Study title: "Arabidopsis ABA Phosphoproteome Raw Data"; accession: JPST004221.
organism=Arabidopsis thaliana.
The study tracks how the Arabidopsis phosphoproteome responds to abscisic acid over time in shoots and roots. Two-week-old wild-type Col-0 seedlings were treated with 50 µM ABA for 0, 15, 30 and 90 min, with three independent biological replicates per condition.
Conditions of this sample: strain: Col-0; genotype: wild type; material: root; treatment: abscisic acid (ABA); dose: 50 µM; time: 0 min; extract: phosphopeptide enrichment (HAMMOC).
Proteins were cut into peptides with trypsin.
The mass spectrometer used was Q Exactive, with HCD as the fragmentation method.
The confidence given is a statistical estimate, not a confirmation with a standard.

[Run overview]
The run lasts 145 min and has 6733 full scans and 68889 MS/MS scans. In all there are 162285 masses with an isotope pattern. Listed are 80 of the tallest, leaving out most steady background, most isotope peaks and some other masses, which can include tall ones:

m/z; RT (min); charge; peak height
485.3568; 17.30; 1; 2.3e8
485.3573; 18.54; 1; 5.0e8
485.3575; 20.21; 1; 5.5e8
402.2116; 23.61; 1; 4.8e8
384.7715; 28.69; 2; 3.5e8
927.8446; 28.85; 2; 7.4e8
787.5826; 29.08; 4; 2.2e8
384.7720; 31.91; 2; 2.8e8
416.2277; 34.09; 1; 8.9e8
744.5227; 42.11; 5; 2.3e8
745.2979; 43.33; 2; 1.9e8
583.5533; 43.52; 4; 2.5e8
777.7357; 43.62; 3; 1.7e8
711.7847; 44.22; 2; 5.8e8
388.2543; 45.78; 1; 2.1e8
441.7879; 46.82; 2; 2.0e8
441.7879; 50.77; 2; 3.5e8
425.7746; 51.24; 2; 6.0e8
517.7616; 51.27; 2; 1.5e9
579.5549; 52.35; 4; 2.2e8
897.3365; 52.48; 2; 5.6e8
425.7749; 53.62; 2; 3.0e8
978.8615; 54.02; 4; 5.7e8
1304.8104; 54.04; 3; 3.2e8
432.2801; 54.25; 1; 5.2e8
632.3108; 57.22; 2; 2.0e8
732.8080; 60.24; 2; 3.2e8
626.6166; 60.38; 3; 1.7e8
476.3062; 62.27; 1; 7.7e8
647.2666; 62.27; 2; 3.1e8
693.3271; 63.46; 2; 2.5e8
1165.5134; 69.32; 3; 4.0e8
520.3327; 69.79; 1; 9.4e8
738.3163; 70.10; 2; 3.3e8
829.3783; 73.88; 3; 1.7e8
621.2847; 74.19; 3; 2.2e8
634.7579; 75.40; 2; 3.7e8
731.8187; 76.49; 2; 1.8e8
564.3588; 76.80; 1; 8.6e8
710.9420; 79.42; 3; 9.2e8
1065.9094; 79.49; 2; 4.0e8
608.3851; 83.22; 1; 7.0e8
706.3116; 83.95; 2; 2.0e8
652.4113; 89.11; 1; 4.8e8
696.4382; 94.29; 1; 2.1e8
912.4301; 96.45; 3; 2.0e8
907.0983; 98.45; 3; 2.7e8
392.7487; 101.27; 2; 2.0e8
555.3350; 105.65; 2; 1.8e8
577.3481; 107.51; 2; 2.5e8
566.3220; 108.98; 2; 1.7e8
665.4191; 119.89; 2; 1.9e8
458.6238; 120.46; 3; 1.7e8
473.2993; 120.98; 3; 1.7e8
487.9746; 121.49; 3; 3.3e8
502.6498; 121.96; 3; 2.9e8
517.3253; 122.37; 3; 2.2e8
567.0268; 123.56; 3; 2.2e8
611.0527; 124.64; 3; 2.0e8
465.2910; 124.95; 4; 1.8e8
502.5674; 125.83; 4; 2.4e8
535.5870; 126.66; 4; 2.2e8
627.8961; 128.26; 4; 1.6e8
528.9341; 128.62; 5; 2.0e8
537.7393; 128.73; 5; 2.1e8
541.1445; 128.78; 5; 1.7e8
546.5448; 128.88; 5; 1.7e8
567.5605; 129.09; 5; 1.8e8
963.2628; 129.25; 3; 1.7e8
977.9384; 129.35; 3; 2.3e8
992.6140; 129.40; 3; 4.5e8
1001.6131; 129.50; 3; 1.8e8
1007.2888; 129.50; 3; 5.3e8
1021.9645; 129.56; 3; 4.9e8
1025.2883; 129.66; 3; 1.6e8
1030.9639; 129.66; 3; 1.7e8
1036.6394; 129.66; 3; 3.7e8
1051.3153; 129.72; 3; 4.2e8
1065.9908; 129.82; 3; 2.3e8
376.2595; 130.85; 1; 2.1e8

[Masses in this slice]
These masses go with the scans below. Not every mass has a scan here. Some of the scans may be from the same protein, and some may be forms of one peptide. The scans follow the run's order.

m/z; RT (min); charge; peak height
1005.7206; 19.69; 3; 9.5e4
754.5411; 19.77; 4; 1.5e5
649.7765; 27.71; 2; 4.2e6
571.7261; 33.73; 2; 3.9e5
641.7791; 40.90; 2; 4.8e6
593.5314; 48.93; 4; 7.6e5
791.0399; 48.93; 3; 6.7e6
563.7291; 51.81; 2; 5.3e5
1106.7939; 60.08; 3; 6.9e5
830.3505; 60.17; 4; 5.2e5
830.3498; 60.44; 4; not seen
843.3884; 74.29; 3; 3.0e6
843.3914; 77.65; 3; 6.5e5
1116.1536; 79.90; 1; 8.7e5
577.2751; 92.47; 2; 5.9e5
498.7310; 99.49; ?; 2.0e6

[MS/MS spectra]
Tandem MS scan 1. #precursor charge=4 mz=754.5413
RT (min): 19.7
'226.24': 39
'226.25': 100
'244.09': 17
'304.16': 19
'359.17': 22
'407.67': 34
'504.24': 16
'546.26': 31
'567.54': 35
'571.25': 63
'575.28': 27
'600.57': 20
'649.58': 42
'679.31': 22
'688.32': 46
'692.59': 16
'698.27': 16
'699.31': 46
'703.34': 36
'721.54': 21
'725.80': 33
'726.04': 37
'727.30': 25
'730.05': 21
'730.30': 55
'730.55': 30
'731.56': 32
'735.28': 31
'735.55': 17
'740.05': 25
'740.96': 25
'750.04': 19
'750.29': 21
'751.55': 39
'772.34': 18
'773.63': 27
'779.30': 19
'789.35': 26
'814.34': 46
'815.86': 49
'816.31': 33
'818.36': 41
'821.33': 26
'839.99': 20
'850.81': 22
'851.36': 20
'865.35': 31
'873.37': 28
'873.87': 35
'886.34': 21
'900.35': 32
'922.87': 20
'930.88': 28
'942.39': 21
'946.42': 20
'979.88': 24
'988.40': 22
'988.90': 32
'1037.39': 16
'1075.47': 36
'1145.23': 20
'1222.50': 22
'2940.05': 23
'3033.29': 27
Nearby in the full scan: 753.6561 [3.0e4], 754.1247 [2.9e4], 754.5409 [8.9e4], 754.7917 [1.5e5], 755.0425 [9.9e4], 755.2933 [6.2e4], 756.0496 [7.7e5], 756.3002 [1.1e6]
Call: SRDPDQDQDDDSGEAGKADGS(ph)GGENQER [very high, 98%]
Matched peaks: 244.09 internal ADG; 304.16 y2; 359.17 b3; 407.67 b7^2; 546.26 y4; 571.25 b5; 679.31 y14-98^2; 699.31 b6; 730.05 prec-98^4; 730.30 prec-98^4+i; 730.55 prec-98^4+2i; 750.04 prec-18^4; 750.29 prec-17^4; 772.34 y16-98^2; 789.35 y7; 814.34 b7; 815.86 y17-98^2; 816.31 b15^2; 821.33 y16^2; 873.37 y18-98^2; 873.87 y18-98^2+i; 886.34 y25^3; 900.35 b17-17^2; 930.88 y19-98^2; 942.39 b8; 979.88 y19^2; 988.40 y20-98^2; 988.90 y20-98^2+i; 1037.39 y20^2

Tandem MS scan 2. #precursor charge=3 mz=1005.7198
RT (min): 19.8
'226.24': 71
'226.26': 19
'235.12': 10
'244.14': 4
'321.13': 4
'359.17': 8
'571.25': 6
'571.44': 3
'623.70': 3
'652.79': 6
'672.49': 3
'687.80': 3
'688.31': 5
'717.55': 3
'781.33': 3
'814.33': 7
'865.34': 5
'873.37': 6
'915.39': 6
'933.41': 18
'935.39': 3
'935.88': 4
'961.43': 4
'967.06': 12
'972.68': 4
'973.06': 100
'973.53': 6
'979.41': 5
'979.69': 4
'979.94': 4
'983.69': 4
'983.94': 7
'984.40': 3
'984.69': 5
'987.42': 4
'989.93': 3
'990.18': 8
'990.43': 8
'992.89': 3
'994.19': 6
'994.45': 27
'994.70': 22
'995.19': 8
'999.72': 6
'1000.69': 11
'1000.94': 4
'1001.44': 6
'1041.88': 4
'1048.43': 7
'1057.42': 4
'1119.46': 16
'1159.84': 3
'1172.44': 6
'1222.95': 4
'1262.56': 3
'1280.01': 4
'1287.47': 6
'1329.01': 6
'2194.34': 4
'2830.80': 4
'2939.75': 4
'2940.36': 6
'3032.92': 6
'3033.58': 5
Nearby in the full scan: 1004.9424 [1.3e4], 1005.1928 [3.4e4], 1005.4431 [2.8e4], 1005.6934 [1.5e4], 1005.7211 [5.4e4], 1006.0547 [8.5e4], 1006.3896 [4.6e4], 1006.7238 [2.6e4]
The same neutral mass as scan 1, at another charge and at about the same time. A modification may sit on another residue here, which would move the fragments between the two sites. Shared peaks include scan 1's b3, b5 and b7.
Call: SRDPDQDQDDDS(ph)GEAGKADGSGGENQER [high, 90%]
Matched peaks: 244.14 b2; 359.17 b3; 571.25 b5; 652.79 y13^2; 688.31 y14^2; 781.33 y16^2; 814.33 b7; 873.37 y18-98^2; 915.39 y9-18; 933.41 y9; 935.39 b18-98^2; 973.06 prec-98^3; 992.89 b19-98^2; 999.72 prec-18^3; 1041.88 b19^2; 1048.43 y10; 1057.42 b9; 1119.46 y11; 1172.44 b10; 1222.95 y23^2; 1280.01 y25-98^2; 1287.47 b11; 1329.01 y25^2

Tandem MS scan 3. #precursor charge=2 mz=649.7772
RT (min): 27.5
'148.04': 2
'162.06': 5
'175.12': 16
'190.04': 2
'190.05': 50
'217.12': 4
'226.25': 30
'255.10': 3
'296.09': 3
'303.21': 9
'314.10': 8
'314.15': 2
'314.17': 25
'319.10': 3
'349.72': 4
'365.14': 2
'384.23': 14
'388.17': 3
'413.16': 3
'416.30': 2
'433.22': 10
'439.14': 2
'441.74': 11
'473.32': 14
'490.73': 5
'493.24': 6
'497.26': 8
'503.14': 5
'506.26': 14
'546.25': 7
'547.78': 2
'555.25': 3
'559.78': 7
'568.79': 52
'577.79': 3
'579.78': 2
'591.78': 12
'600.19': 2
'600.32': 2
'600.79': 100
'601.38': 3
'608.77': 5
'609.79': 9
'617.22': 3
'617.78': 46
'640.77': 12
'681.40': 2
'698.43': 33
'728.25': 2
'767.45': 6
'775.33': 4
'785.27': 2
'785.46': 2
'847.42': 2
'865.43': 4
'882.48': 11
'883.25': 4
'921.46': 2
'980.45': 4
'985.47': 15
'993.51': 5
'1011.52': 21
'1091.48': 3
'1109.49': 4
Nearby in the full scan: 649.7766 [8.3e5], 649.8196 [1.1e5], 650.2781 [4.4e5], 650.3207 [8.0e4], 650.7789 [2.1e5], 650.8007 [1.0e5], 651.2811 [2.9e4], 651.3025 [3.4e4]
Call: (ac)-M(ox)EDS(ph)PQGLKR [very high, 99%]
Matched peaks: 162.06 a1; 175.12 y1; 190.05 b1; 255.10 b2-64; 303.21 y2; 319.10 b2; 349.72 y6^2; 384.23 y7-98^2; 416.30 y3; 433.22 y7^2; 441.74 y8-98^2; 473.32 y4; 490.73 y8^2; 503.14 b4-98; 506.26 y9-98^2; 546.25 y9-18^2; 555.25 y9^2; 600.19 b5-98; 600.79 prec-98^2; 601.38 y5; 617.78 prec-64^2; 640.77 prec-18^2; 681.40 y6-17; 698.43 y6; 728.25 b6-98; 767.45 y7-98; 785.27 b7-98; 847.42 y7-18; 865.43 y7; 882.48 y8-98; 883.25 b7; 980.45 y8; 1011.52 y9-98; 1091.48 y9-18; 1109.49 y9

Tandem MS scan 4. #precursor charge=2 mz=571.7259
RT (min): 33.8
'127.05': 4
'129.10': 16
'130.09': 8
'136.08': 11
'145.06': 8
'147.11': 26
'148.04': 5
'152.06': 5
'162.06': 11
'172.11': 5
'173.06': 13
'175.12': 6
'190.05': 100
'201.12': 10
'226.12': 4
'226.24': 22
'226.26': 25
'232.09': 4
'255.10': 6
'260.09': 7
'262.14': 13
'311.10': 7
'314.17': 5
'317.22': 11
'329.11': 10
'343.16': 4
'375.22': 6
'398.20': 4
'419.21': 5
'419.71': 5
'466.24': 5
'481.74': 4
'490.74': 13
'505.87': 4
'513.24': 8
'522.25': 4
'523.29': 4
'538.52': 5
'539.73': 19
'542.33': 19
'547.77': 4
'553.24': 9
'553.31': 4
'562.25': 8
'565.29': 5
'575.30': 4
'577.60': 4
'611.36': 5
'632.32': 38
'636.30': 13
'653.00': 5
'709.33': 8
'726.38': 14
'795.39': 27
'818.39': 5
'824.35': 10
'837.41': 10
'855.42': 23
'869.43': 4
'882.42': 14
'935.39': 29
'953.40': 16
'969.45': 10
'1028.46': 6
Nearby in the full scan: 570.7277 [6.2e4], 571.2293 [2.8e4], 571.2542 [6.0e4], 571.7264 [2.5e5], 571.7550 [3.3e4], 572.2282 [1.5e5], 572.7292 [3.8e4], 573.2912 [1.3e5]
Relative to scan 3, the neutral mass is about 156.10 Da lighter. Shared peaks include scan 3's b1. Moved by the same mass: that scan's y2 to 147.11 (y1 here), y4 to 317.22 (y3 here), y6 to 542.33 (y5 here), y7 to 709.33 (y6 here), y8 to 824.35 (y7 here).
Call: (ac)-M(ox)EDS(ph)PQGLK [very high, 99%]
Matched peaks: 129.10 y1-18; 130.09 y1-17; 147.11 y1; 162.06 a1; 190.05 b1; 255.10 b2-64; 317.22 y3; 539.73 prec-64^2; 542.33 y5; 611.36 y6-98; 709.33 y6; 726.38 y7-98; 824.35 y7; 855.42 y8-98; 935.39 y8-18; 953.40 y8

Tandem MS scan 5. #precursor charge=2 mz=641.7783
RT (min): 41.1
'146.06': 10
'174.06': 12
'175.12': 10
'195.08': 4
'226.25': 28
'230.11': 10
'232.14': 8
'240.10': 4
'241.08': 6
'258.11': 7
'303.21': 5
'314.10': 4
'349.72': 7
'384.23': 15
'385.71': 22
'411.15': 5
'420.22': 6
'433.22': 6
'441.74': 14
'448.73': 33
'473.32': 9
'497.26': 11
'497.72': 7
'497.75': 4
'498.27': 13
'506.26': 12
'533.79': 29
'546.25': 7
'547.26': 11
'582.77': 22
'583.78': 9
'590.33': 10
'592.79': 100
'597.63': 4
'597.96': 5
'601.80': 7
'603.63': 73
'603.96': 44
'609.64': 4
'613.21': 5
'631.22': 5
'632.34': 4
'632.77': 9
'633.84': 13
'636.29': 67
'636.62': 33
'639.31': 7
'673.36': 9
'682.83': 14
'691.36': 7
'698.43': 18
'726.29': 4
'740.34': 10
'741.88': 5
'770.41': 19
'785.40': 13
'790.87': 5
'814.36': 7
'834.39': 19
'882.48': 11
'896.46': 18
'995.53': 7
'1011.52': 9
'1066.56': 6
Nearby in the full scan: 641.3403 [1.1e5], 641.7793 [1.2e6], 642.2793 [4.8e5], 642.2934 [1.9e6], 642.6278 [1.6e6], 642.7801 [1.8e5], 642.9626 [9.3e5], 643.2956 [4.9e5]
Against scan 3, this peptide measures about 16.00 Da lighter. Recurring here: scan 3's y1, y2, y4, y6, y6^2 and y7^2. Shifted by that mass: scan 3's b1 to 174.06.
Call: (ac)-MEDS(ph)PQGLKR [very high, 99%]
Matched peaks: 146.06 a1; 174.06 b1; 175.12 y1; 303.21 y2; 349.72 y6^2; 384.23 y7-98^2; 433.22 y7^2; 441.74 y8-98^2; 473.32 y4; 506.26 y9-98^2; 546.25 y9-18^2; 592.79 prec-98^2; 632.77 prec-18^2; 698.43 y6; 882.48 y8-98; 1011.52 y9-98

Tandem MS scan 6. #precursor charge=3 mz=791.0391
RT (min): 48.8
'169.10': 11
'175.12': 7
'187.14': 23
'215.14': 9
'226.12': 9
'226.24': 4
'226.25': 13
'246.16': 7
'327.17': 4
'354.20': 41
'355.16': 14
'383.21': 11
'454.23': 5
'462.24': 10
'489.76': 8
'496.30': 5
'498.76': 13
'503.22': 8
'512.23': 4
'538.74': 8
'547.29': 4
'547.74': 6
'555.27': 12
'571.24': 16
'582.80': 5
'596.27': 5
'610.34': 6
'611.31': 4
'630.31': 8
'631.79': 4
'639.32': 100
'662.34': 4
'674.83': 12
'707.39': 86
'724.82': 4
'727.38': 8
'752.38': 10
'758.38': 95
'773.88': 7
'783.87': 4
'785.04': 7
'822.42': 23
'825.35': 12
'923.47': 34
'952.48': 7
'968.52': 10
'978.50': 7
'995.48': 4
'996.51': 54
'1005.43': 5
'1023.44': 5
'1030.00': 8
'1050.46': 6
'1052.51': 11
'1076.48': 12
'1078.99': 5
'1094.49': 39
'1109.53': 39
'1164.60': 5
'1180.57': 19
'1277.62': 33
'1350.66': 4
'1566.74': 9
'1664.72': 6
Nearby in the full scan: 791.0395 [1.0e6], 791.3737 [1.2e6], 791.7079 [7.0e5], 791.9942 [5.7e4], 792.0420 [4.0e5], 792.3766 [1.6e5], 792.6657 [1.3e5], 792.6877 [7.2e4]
Call: TLS(ph)TARDPTAPAGETDPNLHAR [high, 90%]; alternatively TLST(ph)ARDPTAPAGETDPNLHAR [very low, 10%]
Matched peaks (first sequence): 169.10 internal AP; 175.12 y1; 187.14 a2; 215.14 b2; 226.12 internal PAG; 246.16 y2; 354.20 y6^2; 355.16 internal PAGE; 383.21 y3; 462.24 y8^2; 496.30 y4; 498.76 b10-98^2; 503.22 b9-18^2; 512.23 b9^2; 538.74 b10-18^2; 547.29 b11-98^2; 547.74 b10^2; 555.27 y10^2; 571.24 internal PAGETD; 582.80 b12-98^2; 596.27 b11^2; 610.34 y5; 611.31 b13-98^2; 630.31 y12-18^2; 631.79 b12^2; 639.32 y12^2; 674.83 y13^2; 707.39 y6; 724.82 b14^2; 727.38 b7-98; 758.38 prec-98^3; 773.88 y15^2; 783.87 b16-98^2; 785.04 prec-18^3; 822.42 y7; 825.35 b7; 923.47 y8; 995.48 y19^2; 996.51 b10-98; 1005.43 b9-18; 1023.44 b9; 1030.00 y20-98^2; 1052.51 y9; 1076.48 b10-18; 1078.99 y20^2; 1094.49 b10; 1109.53 y10; 1164.60 b12-98; 1180.57 y11; 1277.62 y12; 1350.66 b14-98; 1566.74 b16-98; 1664.72 b16

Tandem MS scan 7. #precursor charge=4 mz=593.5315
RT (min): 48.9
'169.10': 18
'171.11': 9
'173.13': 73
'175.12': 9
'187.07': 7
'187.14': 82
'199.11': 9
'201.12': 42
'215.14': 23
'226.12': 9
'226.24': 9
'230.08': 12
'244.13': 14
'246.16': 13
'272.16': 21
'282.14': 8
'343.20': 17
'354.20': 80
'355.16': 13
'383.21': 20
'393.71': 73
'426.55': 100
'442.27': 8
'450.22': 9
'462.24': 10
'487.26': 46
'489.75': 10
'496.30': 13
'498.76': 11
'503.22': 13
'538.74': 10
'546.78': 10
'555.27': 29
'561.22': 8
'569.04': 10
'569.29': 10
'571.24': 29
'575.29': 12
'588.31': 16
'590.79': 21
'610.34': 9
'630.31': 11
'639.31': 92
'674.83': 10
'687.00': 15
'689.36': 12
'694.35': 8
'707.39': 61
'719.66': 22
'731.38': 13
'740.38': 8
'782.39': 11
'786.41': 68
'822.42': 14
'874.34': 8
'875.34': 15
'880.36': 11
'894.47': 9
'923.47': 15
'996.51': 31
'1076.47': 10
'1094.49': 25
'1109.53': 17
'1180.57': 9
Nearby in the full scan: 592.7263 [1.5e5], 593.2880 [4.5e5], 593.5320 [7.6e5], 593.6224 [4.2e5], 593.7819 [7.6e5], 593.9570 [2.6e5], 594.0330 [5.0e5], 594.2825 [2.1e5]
The same neutral mass as scan 6, at another charge and at about the same time. Shared peaks include scan 6's y7, y8, y8^2, y10, y10^2, y11, y12^2 and y13^2.
Call: TLS(ph)TARDPTAPAGETDPNLHAR [moderate, 65%]; alternatively TLST(ph)ARDPTAPAGETDPNLHAR [very low, 25%]
Matched peaks (first sequence): 169.10 internal AP; 171.11 internal PT-28; 175.12 y1; 187.07 internal GE; 187.14 a2; 199.11 internal PT; 215.14 b2; 226.12 internal PAG; 246.16 y2; 354.20 y6^2; 355.16 internal PAGE; 383.21 y3; 426.55 y12^3; 450.22 y13^3; 462.24 y8^2; 496.30 y4; 498.76 b10-98^2; 503.22 b9-18^2; 538.74 b10-18^2; 555.27 y10^2; 569.04 prec-98^4; 569.29 prec-98^4+i; 571.24 internal PAGETD; 590.79 y11^2; 610.34 y5; 630.31 y18^3; 639.31 y12^2; 674.83 y13^2; 707.39 y6; 719.66 y20^3; 822.42 y7; 923.47 y8; 996.51 b10-98; 1076.47 b10-18; 1094.49 b10; 1109.53 y10; 1180.57 y11

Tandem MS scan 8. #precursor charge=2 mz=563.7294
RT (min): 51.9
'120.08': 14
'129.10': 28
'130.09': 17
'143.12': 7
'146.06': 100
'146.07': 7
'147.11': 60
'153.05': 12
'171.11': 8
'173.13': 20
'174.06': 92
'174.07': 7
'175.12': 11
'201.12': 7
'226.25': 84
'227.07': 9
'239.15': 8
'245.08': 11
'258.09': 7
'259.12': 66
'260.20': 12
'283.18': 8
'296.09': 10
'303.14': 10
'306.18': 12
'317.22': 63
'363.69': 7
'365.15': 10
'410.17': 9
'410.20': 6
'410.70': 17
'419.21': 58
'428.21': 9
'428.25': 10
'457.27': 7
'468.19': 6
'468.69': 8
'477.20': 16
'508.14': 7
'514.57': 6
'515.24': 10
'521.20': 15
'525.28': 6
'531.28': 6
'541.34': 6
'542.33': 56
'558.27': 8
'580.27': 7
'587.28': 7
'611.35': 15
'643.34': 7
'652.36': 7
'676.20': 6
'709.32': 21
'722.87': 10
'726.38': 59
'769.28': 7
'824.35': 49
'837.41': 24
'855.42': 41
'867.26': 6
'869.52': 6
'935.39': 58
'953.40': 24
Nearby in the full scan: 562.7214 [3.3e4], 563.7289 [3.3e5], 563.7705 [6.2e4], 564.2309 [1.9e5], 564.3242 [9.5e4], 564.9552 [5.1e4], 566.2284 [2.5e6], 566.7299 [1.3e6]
Relative to scan 4, this peptide measures about 15.99 Da lighter. Shared peaks include that scan's y1, y3, y5, y6, y7 and y8. Shifted by that mass: that scan's b1 to 174.06.
Call: (ac)-MEDS(ph)PQGLK [very high, 99%]
Matched peaks: 129.10 y1-18; 130.09 y1-17; 143.12 internal GL-28; 146.06 a1; 147.11 y1; 171.11 internal GL; 174.06 b1; 227.07 internal ED-18; 245.08 internal ED; 260.20 y2; 306.18 y6-98^2; 317.22 y3; 363.69 y7-98^2; 428.21 y8-98^2; 428.25 y4-17; 468.19 y8-18^2; 468.69 y8-17^2; 477.20 y8^2; 508.14 internal DS(ph)PQ; 542.33 y5; 611.35 y6-98; 709.32 y6; 726.38 y7-98; 769.28 b7-98; 824.35 y7; 855.42 y8-98; 867.26 b7; 935.39 y8-18; 953.40 y8

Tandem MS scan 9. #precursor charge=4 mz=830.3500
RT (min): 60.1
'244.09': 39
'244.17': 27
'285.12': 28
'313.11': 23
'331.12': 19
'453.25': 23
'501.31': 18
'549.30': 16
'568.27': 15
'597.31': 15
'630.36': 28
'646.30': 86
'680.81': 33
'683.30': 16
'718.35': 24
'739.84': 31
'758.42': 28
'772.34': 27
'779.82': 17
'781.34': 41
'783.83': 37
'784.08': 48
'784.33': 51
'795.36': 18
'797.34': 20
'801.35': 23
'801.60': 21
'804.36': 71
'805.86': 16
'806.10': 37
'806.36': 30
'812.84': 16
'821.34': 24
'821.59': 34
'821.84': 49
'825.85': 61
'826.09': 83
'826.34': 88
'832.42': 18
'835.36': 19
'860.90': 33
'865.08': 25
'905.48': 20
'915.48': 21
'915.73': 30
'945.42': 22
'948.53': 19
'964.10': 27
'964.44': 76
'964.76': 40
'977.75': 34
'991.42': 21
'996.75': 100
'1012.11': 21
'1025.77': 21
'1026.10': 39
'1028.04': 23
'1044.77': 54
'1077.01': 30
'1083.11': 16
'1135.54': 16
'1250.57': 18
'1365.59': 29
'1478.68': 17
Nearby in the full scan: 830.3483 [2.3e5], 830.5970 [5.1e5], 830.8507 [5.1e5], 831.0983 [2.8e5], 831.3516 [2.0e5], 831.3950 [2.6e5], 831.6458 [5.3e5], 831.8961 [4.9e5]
Call: ADGSGGENQERSS(ph)DQIELDDDDFQETRPK [low, 45%]; alternatively ADGSGGENQERS(ph)SDQIELDDDDFQETRPK [low, 40%]; alternatively ADGS(ph)GGENQERSSDQIELDDDDFQETRPK [very low, 10%]
Matched peaks (first sequence): 244.09 b3; 244.17 y2; 313.11 b4-18; 331.12 b4; 453.25 y7^2; 501.31 y4; 568.27 y9^2; 630.36 y5; 683.30 y11^2; 739.84 y12^2; 758.42 y6; 783.83 y27^4; 784.08 y27^4+i; 784.33 y27^4+2i; 795.36 y13-18^2; 804.36 y13^2; 805.86 prec-98^4; 806.10 prec-98^4+i; 806.36 prec-98^4+2i; 825.85 prec-18^4; 826.09 prec-17^4; 826.34 prec-17^4+i; 860.90 y14^2; 905.48 y7; 915.73 y22^3; 977.75 y24^3; 996.75 y25^3; 1025.77 y26^3; 1044.77 y27^3; 1083.11 y28^3; 1135.54 y9; 1250.57 y10; 1365.59 y11; 1478.68 y12

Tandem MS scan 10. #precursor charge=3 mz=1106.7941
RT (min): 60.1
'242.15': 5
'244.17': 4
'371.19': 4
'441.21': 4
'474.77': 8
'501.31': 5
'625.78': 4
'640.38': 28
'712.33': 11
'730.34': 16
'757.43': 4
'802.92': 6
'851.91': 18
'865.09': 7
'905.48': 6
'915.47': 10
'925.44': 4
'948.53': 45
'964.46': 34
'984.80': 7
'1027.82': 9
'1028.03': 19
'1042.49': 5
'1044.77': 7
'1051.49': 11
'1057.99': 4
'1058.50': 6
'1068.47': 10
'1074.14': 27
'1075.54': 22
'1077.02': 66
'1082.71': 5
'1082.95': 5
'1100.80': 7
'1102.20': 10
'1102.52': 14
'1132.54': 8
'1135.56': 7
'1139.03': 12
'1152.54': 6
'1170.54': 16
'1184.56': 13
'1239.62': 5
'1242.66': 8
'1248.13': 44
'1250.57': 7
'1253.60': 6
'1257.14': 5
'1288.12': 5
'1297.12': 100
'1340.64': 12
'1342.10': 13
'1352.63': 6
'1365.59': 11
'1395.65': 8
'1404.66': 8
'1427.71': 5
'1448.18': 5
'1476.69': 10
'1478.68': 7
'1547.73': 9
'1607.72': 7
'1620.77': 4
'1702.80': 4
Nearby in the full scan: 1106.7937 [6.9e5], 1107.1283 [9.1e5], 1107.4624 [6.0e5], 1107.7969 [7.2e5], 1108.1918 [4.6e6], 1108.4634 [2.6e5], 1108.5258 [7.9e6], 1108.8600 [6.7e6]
Call: ADGS(ph)GGENQERSSDQIELDDDDFQETRPK [low, 50%]; alternatively ADGSGGENQERSS(ph)DQIELDDDDFQETRPK [very low, 20%]; alternatively ADGSGGENQERS(ph)SDQIELDDDDFQETRPK [very low, 15%]
Matched peaks (first sequence): 244.17 y2; 501.31 y4; 625.78 y10^2; 851.91 y14-18^2; 905.48 y7; 1044.77 y27^3; 1074.14 prec-98^3; 1100.80 prec-18^3; 1250.57 y10; 1365.59 y11; 1478.68 y12; 1607.72 y13; 1702.80 y14-18

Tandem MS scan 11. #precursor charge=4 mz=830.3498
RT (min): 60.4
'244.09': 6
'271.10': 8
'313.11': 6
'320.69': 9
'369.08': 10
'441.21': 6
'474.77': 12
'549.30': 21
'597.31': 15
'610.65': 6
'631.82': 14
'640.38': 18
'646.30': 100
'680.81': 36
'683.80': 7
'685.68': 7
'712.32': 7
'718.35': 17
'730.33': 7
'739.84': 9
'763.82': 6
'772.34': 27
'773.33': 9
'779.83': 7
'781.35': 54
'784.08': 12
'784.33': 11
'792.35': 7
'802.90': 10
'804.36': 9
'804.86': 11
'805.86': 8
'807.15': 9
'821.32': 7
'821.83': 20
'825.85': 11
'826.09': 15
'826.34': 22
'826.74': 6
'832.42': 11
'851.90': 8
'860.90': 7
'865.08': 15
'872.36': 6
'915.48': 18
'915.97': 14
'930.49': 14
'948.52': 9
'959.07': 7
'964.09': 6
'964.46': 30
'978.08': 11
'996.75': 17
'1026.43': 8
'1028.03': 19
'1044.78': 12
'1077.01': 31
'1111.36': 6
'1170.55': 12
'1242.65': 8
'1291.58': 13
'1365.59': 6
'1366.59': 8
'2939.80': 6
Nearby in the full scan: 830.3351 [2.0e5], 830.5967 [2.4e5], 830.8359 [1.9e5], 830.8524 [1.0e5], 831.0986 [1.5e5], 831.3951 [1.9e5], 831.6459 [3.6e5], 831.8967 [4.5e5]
Call: ADGS(ph)GGENQERSSDQIELDDDDFQETRPK [low, 45%]; alternatively ADGSGGENQERSS(ph)DQIELDDDDFQETRPK [very low, 25%]; alternatively ADGSGGENQERS(ph)SDQIELDDDDFQETRPK [very low, 25%]
Matched peaks (first sequence): 244.09 b3; 313.11 b4-98; 739.84 y12^2; 804.36 y13^2; 804.86 y13^2+i; 805.86 prec-98^4; 825.85 prec-18^4; 826.09 prec-17^4; 826.34 prec-17^4+i; 851.90 y14-18^2; 860.90 y14^2; 1044.78 y27^3; 1365.59 y11; 1366.59 y11+i

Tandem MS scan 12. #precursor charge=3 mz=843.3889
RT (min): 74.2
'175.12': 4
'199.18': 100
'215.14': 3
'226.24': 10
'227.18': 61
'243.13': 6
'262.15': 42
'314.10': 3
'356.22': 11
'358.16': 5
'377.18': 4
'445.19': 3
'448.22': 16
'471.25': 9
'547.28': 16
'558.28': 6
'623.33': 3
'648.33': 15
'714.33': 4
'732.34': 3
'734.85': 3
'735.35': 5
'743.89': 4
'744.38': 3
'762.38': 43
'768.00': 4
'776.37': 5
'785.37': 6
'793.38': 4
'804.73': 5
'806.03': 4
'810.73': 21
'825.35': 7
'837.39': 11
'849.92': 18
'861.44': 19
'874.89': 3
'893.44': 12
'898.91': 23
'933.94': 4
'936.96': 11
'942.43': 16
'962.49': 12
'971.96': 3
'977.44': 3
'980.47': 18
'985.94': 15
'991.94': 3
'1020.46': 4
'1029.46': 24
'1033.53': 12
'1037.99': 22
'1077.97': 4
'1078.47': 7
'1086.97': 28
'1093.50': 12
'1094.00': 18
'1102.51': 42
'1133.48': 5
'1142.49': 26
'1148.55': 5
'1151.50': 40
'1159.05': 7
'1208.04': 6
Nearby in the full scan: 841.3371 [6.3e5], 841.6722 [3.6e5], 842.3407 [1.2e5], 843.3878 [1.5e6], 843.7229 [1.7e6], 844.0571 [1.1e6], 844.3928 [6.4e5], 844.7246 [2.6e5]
Call: LLEDSSSPDRLS(ph)DATVNTVADSR [very high, 99%]
Matched peaks: 175.12 y1; 199.18 a2; 215.14 internal LE-28; 227.18 b2; 243.13 internal LE; 262.15 y2; 356.22 b3; 358.16 internal LED; 377.18 y3; 445.19 internal LEDS; 448.22 y4; 471.25 b4; 547.28 y5; 558.28 b5; 648.33 y6; 714.33 b7-18; 732.34 b7; 734.85 b14-98^2; 735.35 b14-98^2+i; 743.89 y14-98^2; 762.38 y7; 768.00 y21^3; 785.37 b15-98^2; 810.73 prec-98^3; 825.35 b15-18^2; 837.39 prec-18^3; 849.92 y16-98^2; 861.44 y8; 874.89 b16-18^2; 893.44 y17-98^2; 898.91 y16^2; 936.96 y18-98^2; 942.43 y17^2; 962.49 y9; 977.44 y18-17^2; 980.47 y19-98^2; 985.94 y18^2; 1020.46 y19-18^2; 1029.46 y19^2; 1033.53 y10; 1037.99 y20-98^2; 1077.97 y20-18^2; 1078.47 y20-17^2; 1086.97 y20^2; 1102.51 y21-98^2; 1142.49 y21-18^2; 1148.55 y11; 1151.50 y21^2; 1159.05 y22-98^2; 1208.04 y22^2

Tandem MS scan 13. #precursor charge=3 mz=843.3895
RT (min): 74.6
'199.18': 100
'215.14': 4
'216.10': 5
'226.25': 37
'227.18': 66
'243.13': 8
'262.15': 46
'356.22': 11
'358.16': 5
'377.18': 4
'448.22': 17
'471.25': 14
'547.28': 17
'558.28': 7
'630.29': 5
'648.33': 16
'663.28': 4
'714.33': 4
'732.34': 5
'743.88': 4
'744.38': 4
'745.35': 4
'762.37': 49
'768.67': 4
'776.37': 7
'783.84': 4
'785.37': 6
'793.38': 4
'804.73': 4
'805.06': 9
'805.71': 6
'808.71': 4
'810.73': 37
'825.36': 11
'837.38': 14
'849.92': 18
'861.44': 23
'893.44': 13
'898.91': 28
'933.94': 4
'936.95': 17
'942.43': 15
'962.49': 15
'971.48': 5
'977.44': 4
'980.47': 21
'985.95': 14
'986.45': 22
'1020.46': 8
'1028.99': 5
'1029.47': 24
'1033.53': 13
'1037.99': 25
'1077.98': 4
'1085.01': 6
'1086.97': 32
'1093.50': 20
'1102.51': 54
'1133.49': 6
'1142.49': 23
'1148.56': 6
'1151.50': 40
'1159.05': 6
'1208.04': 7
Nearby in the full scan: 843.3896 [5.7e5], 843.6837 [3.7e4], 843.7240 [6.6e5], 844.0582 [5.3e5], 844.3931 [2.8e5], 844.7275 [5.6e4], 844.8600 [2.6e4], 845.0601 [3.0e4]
The same precursor as scan 12 and at about the same time. Shared peaks include that scan's y11, y16^2, y17^2, y18^2, y19^2, y20^2, y21^2 and y22^2.
Call: LLEDSSSPDRLS(ph)DATVNTVADSR [very high, 99%]
Matched peaks: 199.18 a2; 215.14 internal LE-28; 216.10 y4-17^2; 227.18 b2; 243.13 internal LE; 262.15 y2; 356.22 b3; 358.16 internal LED; 377.18 y3; 448.22 y4; 471.25 b4; 547.28 y5; 558.28 b5; 648.33 y6; 714.33 b7-18; 732.34 b7; 743.88 y14-98^2; 745.35 y7-17; 762.37 y7; 783.84 b14^2; 785.37 b15-98^2; 810.73 prec-98^3; 825.36 b15-18^2; 837.38 prec-18^3; 849.92 y16-98^2; 861.44 y8; 893.44 y17-98^2; 898.91 y16^2; 936.95 y18-98^2; 942.43 y17^2; 962.49 y9; 980.47 y19-98^2; 985.95 y18^2; 986.45 y18^2+i; 1020.46 y19-18^2; 1029.47 y19^2; 1033.53 y10; 1037.99 y20-98^2; 1077.98 y20-18^2; 1086.97 y20^2; 1102.51 y21-98^2; 1142.49 y21-18^2; 1148.56 y11; 1151.50 y21^2; 1159.05 y22-98^2; 1208.04 y22^2

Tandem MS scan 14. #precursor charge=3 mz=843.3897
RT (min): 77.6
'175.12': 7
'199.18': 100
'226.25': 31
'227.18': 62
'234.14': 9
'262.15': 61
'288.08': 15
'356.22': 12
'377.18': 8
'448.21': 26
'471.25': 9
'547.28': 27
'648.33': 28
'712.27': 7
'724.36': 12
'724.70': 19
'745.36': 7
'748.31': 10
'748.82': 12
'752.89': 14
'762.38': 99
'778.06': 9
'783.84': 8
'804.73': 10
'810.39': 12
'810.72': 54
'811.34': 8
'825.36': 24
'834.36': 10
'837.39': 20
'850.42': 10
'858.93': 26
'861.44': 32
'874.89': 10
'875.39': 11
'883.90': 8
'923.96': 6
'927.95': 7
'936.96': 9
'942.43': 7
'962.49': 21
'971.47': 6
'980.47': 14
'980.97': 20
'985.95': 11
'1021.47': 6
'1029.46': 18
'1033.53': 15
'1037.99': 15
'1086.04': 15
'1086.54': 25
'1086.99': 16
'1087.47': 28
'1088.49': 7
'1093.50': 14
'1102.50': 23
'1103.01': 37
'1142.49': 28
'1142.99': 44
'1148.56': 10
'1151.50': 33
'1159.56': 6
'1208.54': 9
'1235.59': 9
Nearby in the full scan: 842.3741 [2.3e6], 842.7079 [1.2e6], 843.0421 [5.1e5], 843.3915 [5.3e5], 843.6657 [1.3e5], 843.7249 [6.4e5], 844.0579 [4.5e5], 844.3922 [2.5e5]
Same precursor as scan 13, but 3 min later. A modification may sit on another residue here, which would move the fragments between the two sites. Shared peaks include scan 13's y8, y9, y10, y11, y17^2, y18^2, y19^2 and y21^2.
Call: LLEDSSS(ph)PDRLSDATVNTVADSR [high, 95%]
Matched peaks: 175.12 y1; 199.18 a2; 227.18 b2; 262.15 y2; 356.22 b3; 377.18 y3; 448.21 y4; 471.25 b4; 547.28 y5; 648.33 y6; 748.31 b13^2; 752.89 y14^2; 762.38 y7; 783.84 b14^2; 825.36 b15-18^2; 834.36 b15^2; 837.39 prec-18^3; 850.42 y16-17^2; 858.93 y16^2; 861.44 y8; 874.89 b16-18^2; 875.39 b16-18^2+i; 883.90 b16^2; 936.96 y18-98^2; 942.43 y17^2; 962.49 y9; 980.47 y19-98^2; 980.97 y19-98^2+i; 985.95 y18^2; 1029.46 y19^2; 1033.53 y10; 1037.99 y20-98^2; 1102.50 y21-98^2; 1103.01 y21-98^2+i; 1142.49 y21-18^2; 1142.99 y21-17^2; 1148.56 y11; 1151.50 y21^2; 1235.59 y12

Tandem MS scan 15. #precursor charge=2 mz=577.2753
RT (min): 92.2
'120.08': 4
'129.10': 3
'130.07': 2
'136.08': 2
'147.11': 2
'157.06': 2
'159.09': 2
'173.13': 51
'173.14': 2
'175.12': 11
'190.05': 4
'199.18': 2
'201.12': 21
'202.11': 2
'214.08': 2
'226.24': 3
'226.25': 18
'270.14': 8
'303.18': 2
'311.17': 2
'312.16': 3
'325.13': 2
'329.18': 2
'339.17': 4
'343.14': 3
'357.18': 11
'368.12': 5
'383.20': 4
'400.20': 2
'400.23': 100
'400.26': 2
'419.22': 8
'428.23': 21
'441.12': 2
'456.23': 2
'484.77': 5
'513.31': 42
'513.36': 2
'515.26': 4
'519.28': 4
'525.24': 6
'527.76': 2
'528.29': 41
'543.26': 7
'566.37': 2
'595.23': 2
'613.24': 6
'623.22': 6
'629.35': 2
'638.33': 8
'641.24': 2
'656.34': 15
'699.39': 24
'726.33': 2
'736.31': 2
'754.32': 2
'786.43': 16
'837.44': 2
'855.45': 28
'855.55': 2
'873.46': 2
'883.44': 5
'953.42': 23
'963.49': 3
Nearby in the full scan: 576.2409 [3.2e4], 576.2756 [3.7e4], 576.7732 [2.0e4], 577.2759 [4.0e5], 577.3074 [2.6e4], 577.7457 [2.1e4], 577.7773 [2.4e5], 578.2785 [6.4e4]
Call: SLS(ph)SWLPQR [very high, 99%]
Matched peaks: 159.09 W immonium; 173.13 a2; 175.12 y1; 201.12 b2; 270.14 b3-98; 303.18 y2; 357.18 b4-98; 368.12 b3; 383.20 y3-17; 400.23 y3; 428.23 y7-98^2; 441.12 internal S(ph)SW; 484.77 y8-98^2; 513.31 y4; 525.24 y8-17^2; 528.29 prec-98^2; 543.26 b5-98; 613.24 a5; 623.22 b5-18; 641.24 b5; 656.34 b6-98; 699.39 y5; 726.33 a6; 736.31 b6-18; 754.32 b6; 786.43 y6; 855.45 y7-98; 953.42 y7

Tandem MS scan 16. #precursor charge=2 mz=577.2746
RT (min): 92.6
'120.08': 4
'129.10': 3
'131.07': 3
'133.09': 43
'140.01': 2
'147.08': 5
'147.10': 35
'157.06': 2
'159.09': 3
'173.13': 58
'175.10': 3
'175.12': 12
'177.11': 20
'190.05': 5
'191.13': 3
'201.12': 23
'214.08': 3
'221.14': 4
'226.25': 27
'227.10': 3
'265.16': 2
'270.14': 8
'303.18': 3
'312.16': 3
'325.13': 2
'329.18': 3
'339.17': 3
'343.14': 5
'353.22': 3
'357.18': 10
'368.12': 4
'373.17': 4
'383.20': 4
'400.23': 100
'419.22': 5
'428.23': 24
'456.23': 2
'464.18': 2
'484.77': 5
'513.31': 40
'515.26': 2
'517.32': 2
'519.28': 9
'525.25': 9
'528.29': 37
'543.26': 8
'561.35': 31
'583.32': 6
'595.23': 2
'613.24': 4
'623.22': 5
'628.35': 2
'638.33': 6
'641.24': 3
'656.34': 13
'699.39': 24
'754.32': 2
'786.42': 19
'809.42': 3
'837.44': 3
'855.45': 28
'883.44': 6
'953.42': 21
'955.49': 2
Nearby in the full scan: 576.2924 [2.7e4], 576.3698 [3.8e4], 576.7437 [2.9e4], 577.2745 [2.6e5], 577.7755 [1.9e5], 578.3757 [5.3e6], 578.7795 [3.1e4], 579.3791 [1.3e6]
The same precursor as scan 15 and at about the same time. Recurring here: scan 15's b6, y1, y2, y3, y4, y5, y6 and y7.
Call: SLS(ph)SWLPQR [very high, 99%]
Matched peaks: 159.09 W immonium; 173.13 a2; 175.12 y1; 201.12 b2; 270.14 b3-98; 303.18 y2; 357.18 b4-98; 368.12 b3; 383.20 y3-17; 400.23 y3; 428.23 y7-98^2; 484.77 y8-98^2; 513.31 y4; 525.25 y8-17^2; 528.29 prec-98^2; 543.26 b5-98; 613.24 a5; 623.22 b5-18; 641.24 b5; 656.34 b6-98; 699.39 y5; 754.32 b6; 786.42 y6; 855.45 y7-98; 953.42 y7

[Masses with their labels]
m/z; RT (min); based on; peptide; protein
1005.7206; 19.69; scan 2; SRDPDQDQDDDS(ph)GEAGKADGSGGENQER; SCC3
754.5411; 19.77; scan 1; SRDPDQDQDDDSGEAGKADGS(ph)GGENQER; SCC3
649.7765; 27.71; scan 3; (ac)-M(ox)EDS(ph)PQGLKR; SCC3
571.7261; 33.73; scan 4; (ac)-M(ox)EDS(ph)PQGLK; SCC3
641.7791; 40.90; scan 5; (ac)-MEDS(ph)PQGLKR; SCC3
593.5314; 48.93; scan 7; TLS(ph)TARDPTAPAGETDPNLHAR (site uncertain); RBL15
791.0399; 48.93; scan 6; TLS(ph)TARDPTAPAGETDPNLHAR (site uncertain); RBL15
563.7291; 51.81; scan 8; (ac)-MEDS(ph)PQGLK; SCC3
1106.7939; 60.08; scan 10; ADGS(ph)GGENQERSSDQIELDDDDFQETRPK (site uncertain); SCC3
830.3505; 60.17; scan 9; ADGSGGENQERSS(ph)DQIELDDDDFQETRPK (site uncertain); SCC3
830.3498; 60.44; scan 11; ADGS(ph)GGENQERSSDQIELDDDDFQETRPK (site uncertain); SCC3
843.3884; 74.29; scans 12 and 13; LLEDSSSPDRLS(ph)DATVNTVADSR; RBL15
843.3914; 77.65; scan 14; LLEDSSS(ph)PDRLSDATVNTVADSR; RBL15
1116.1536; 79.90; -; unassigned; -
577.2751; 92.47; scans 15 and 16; SLS(ph)SWLPQR; RBL15
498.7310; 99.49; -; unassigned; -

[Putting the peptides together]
- Scans 1, 2, 3, 4, 5, 8, 9, 10 and 11: 4 peptides of Sister-chromatid cohesion protein 3 (SCC3, O82265). These scans cover residues 1-56 of its 1098 residues.
- Scans 6, 7, 12, 13, 14, 15 and 16: 3 peptides of Rhomboid-like protein 15 (RBL15, Q8LB17). These scans cover residues 273-281 and 299-343 of its 403 residues.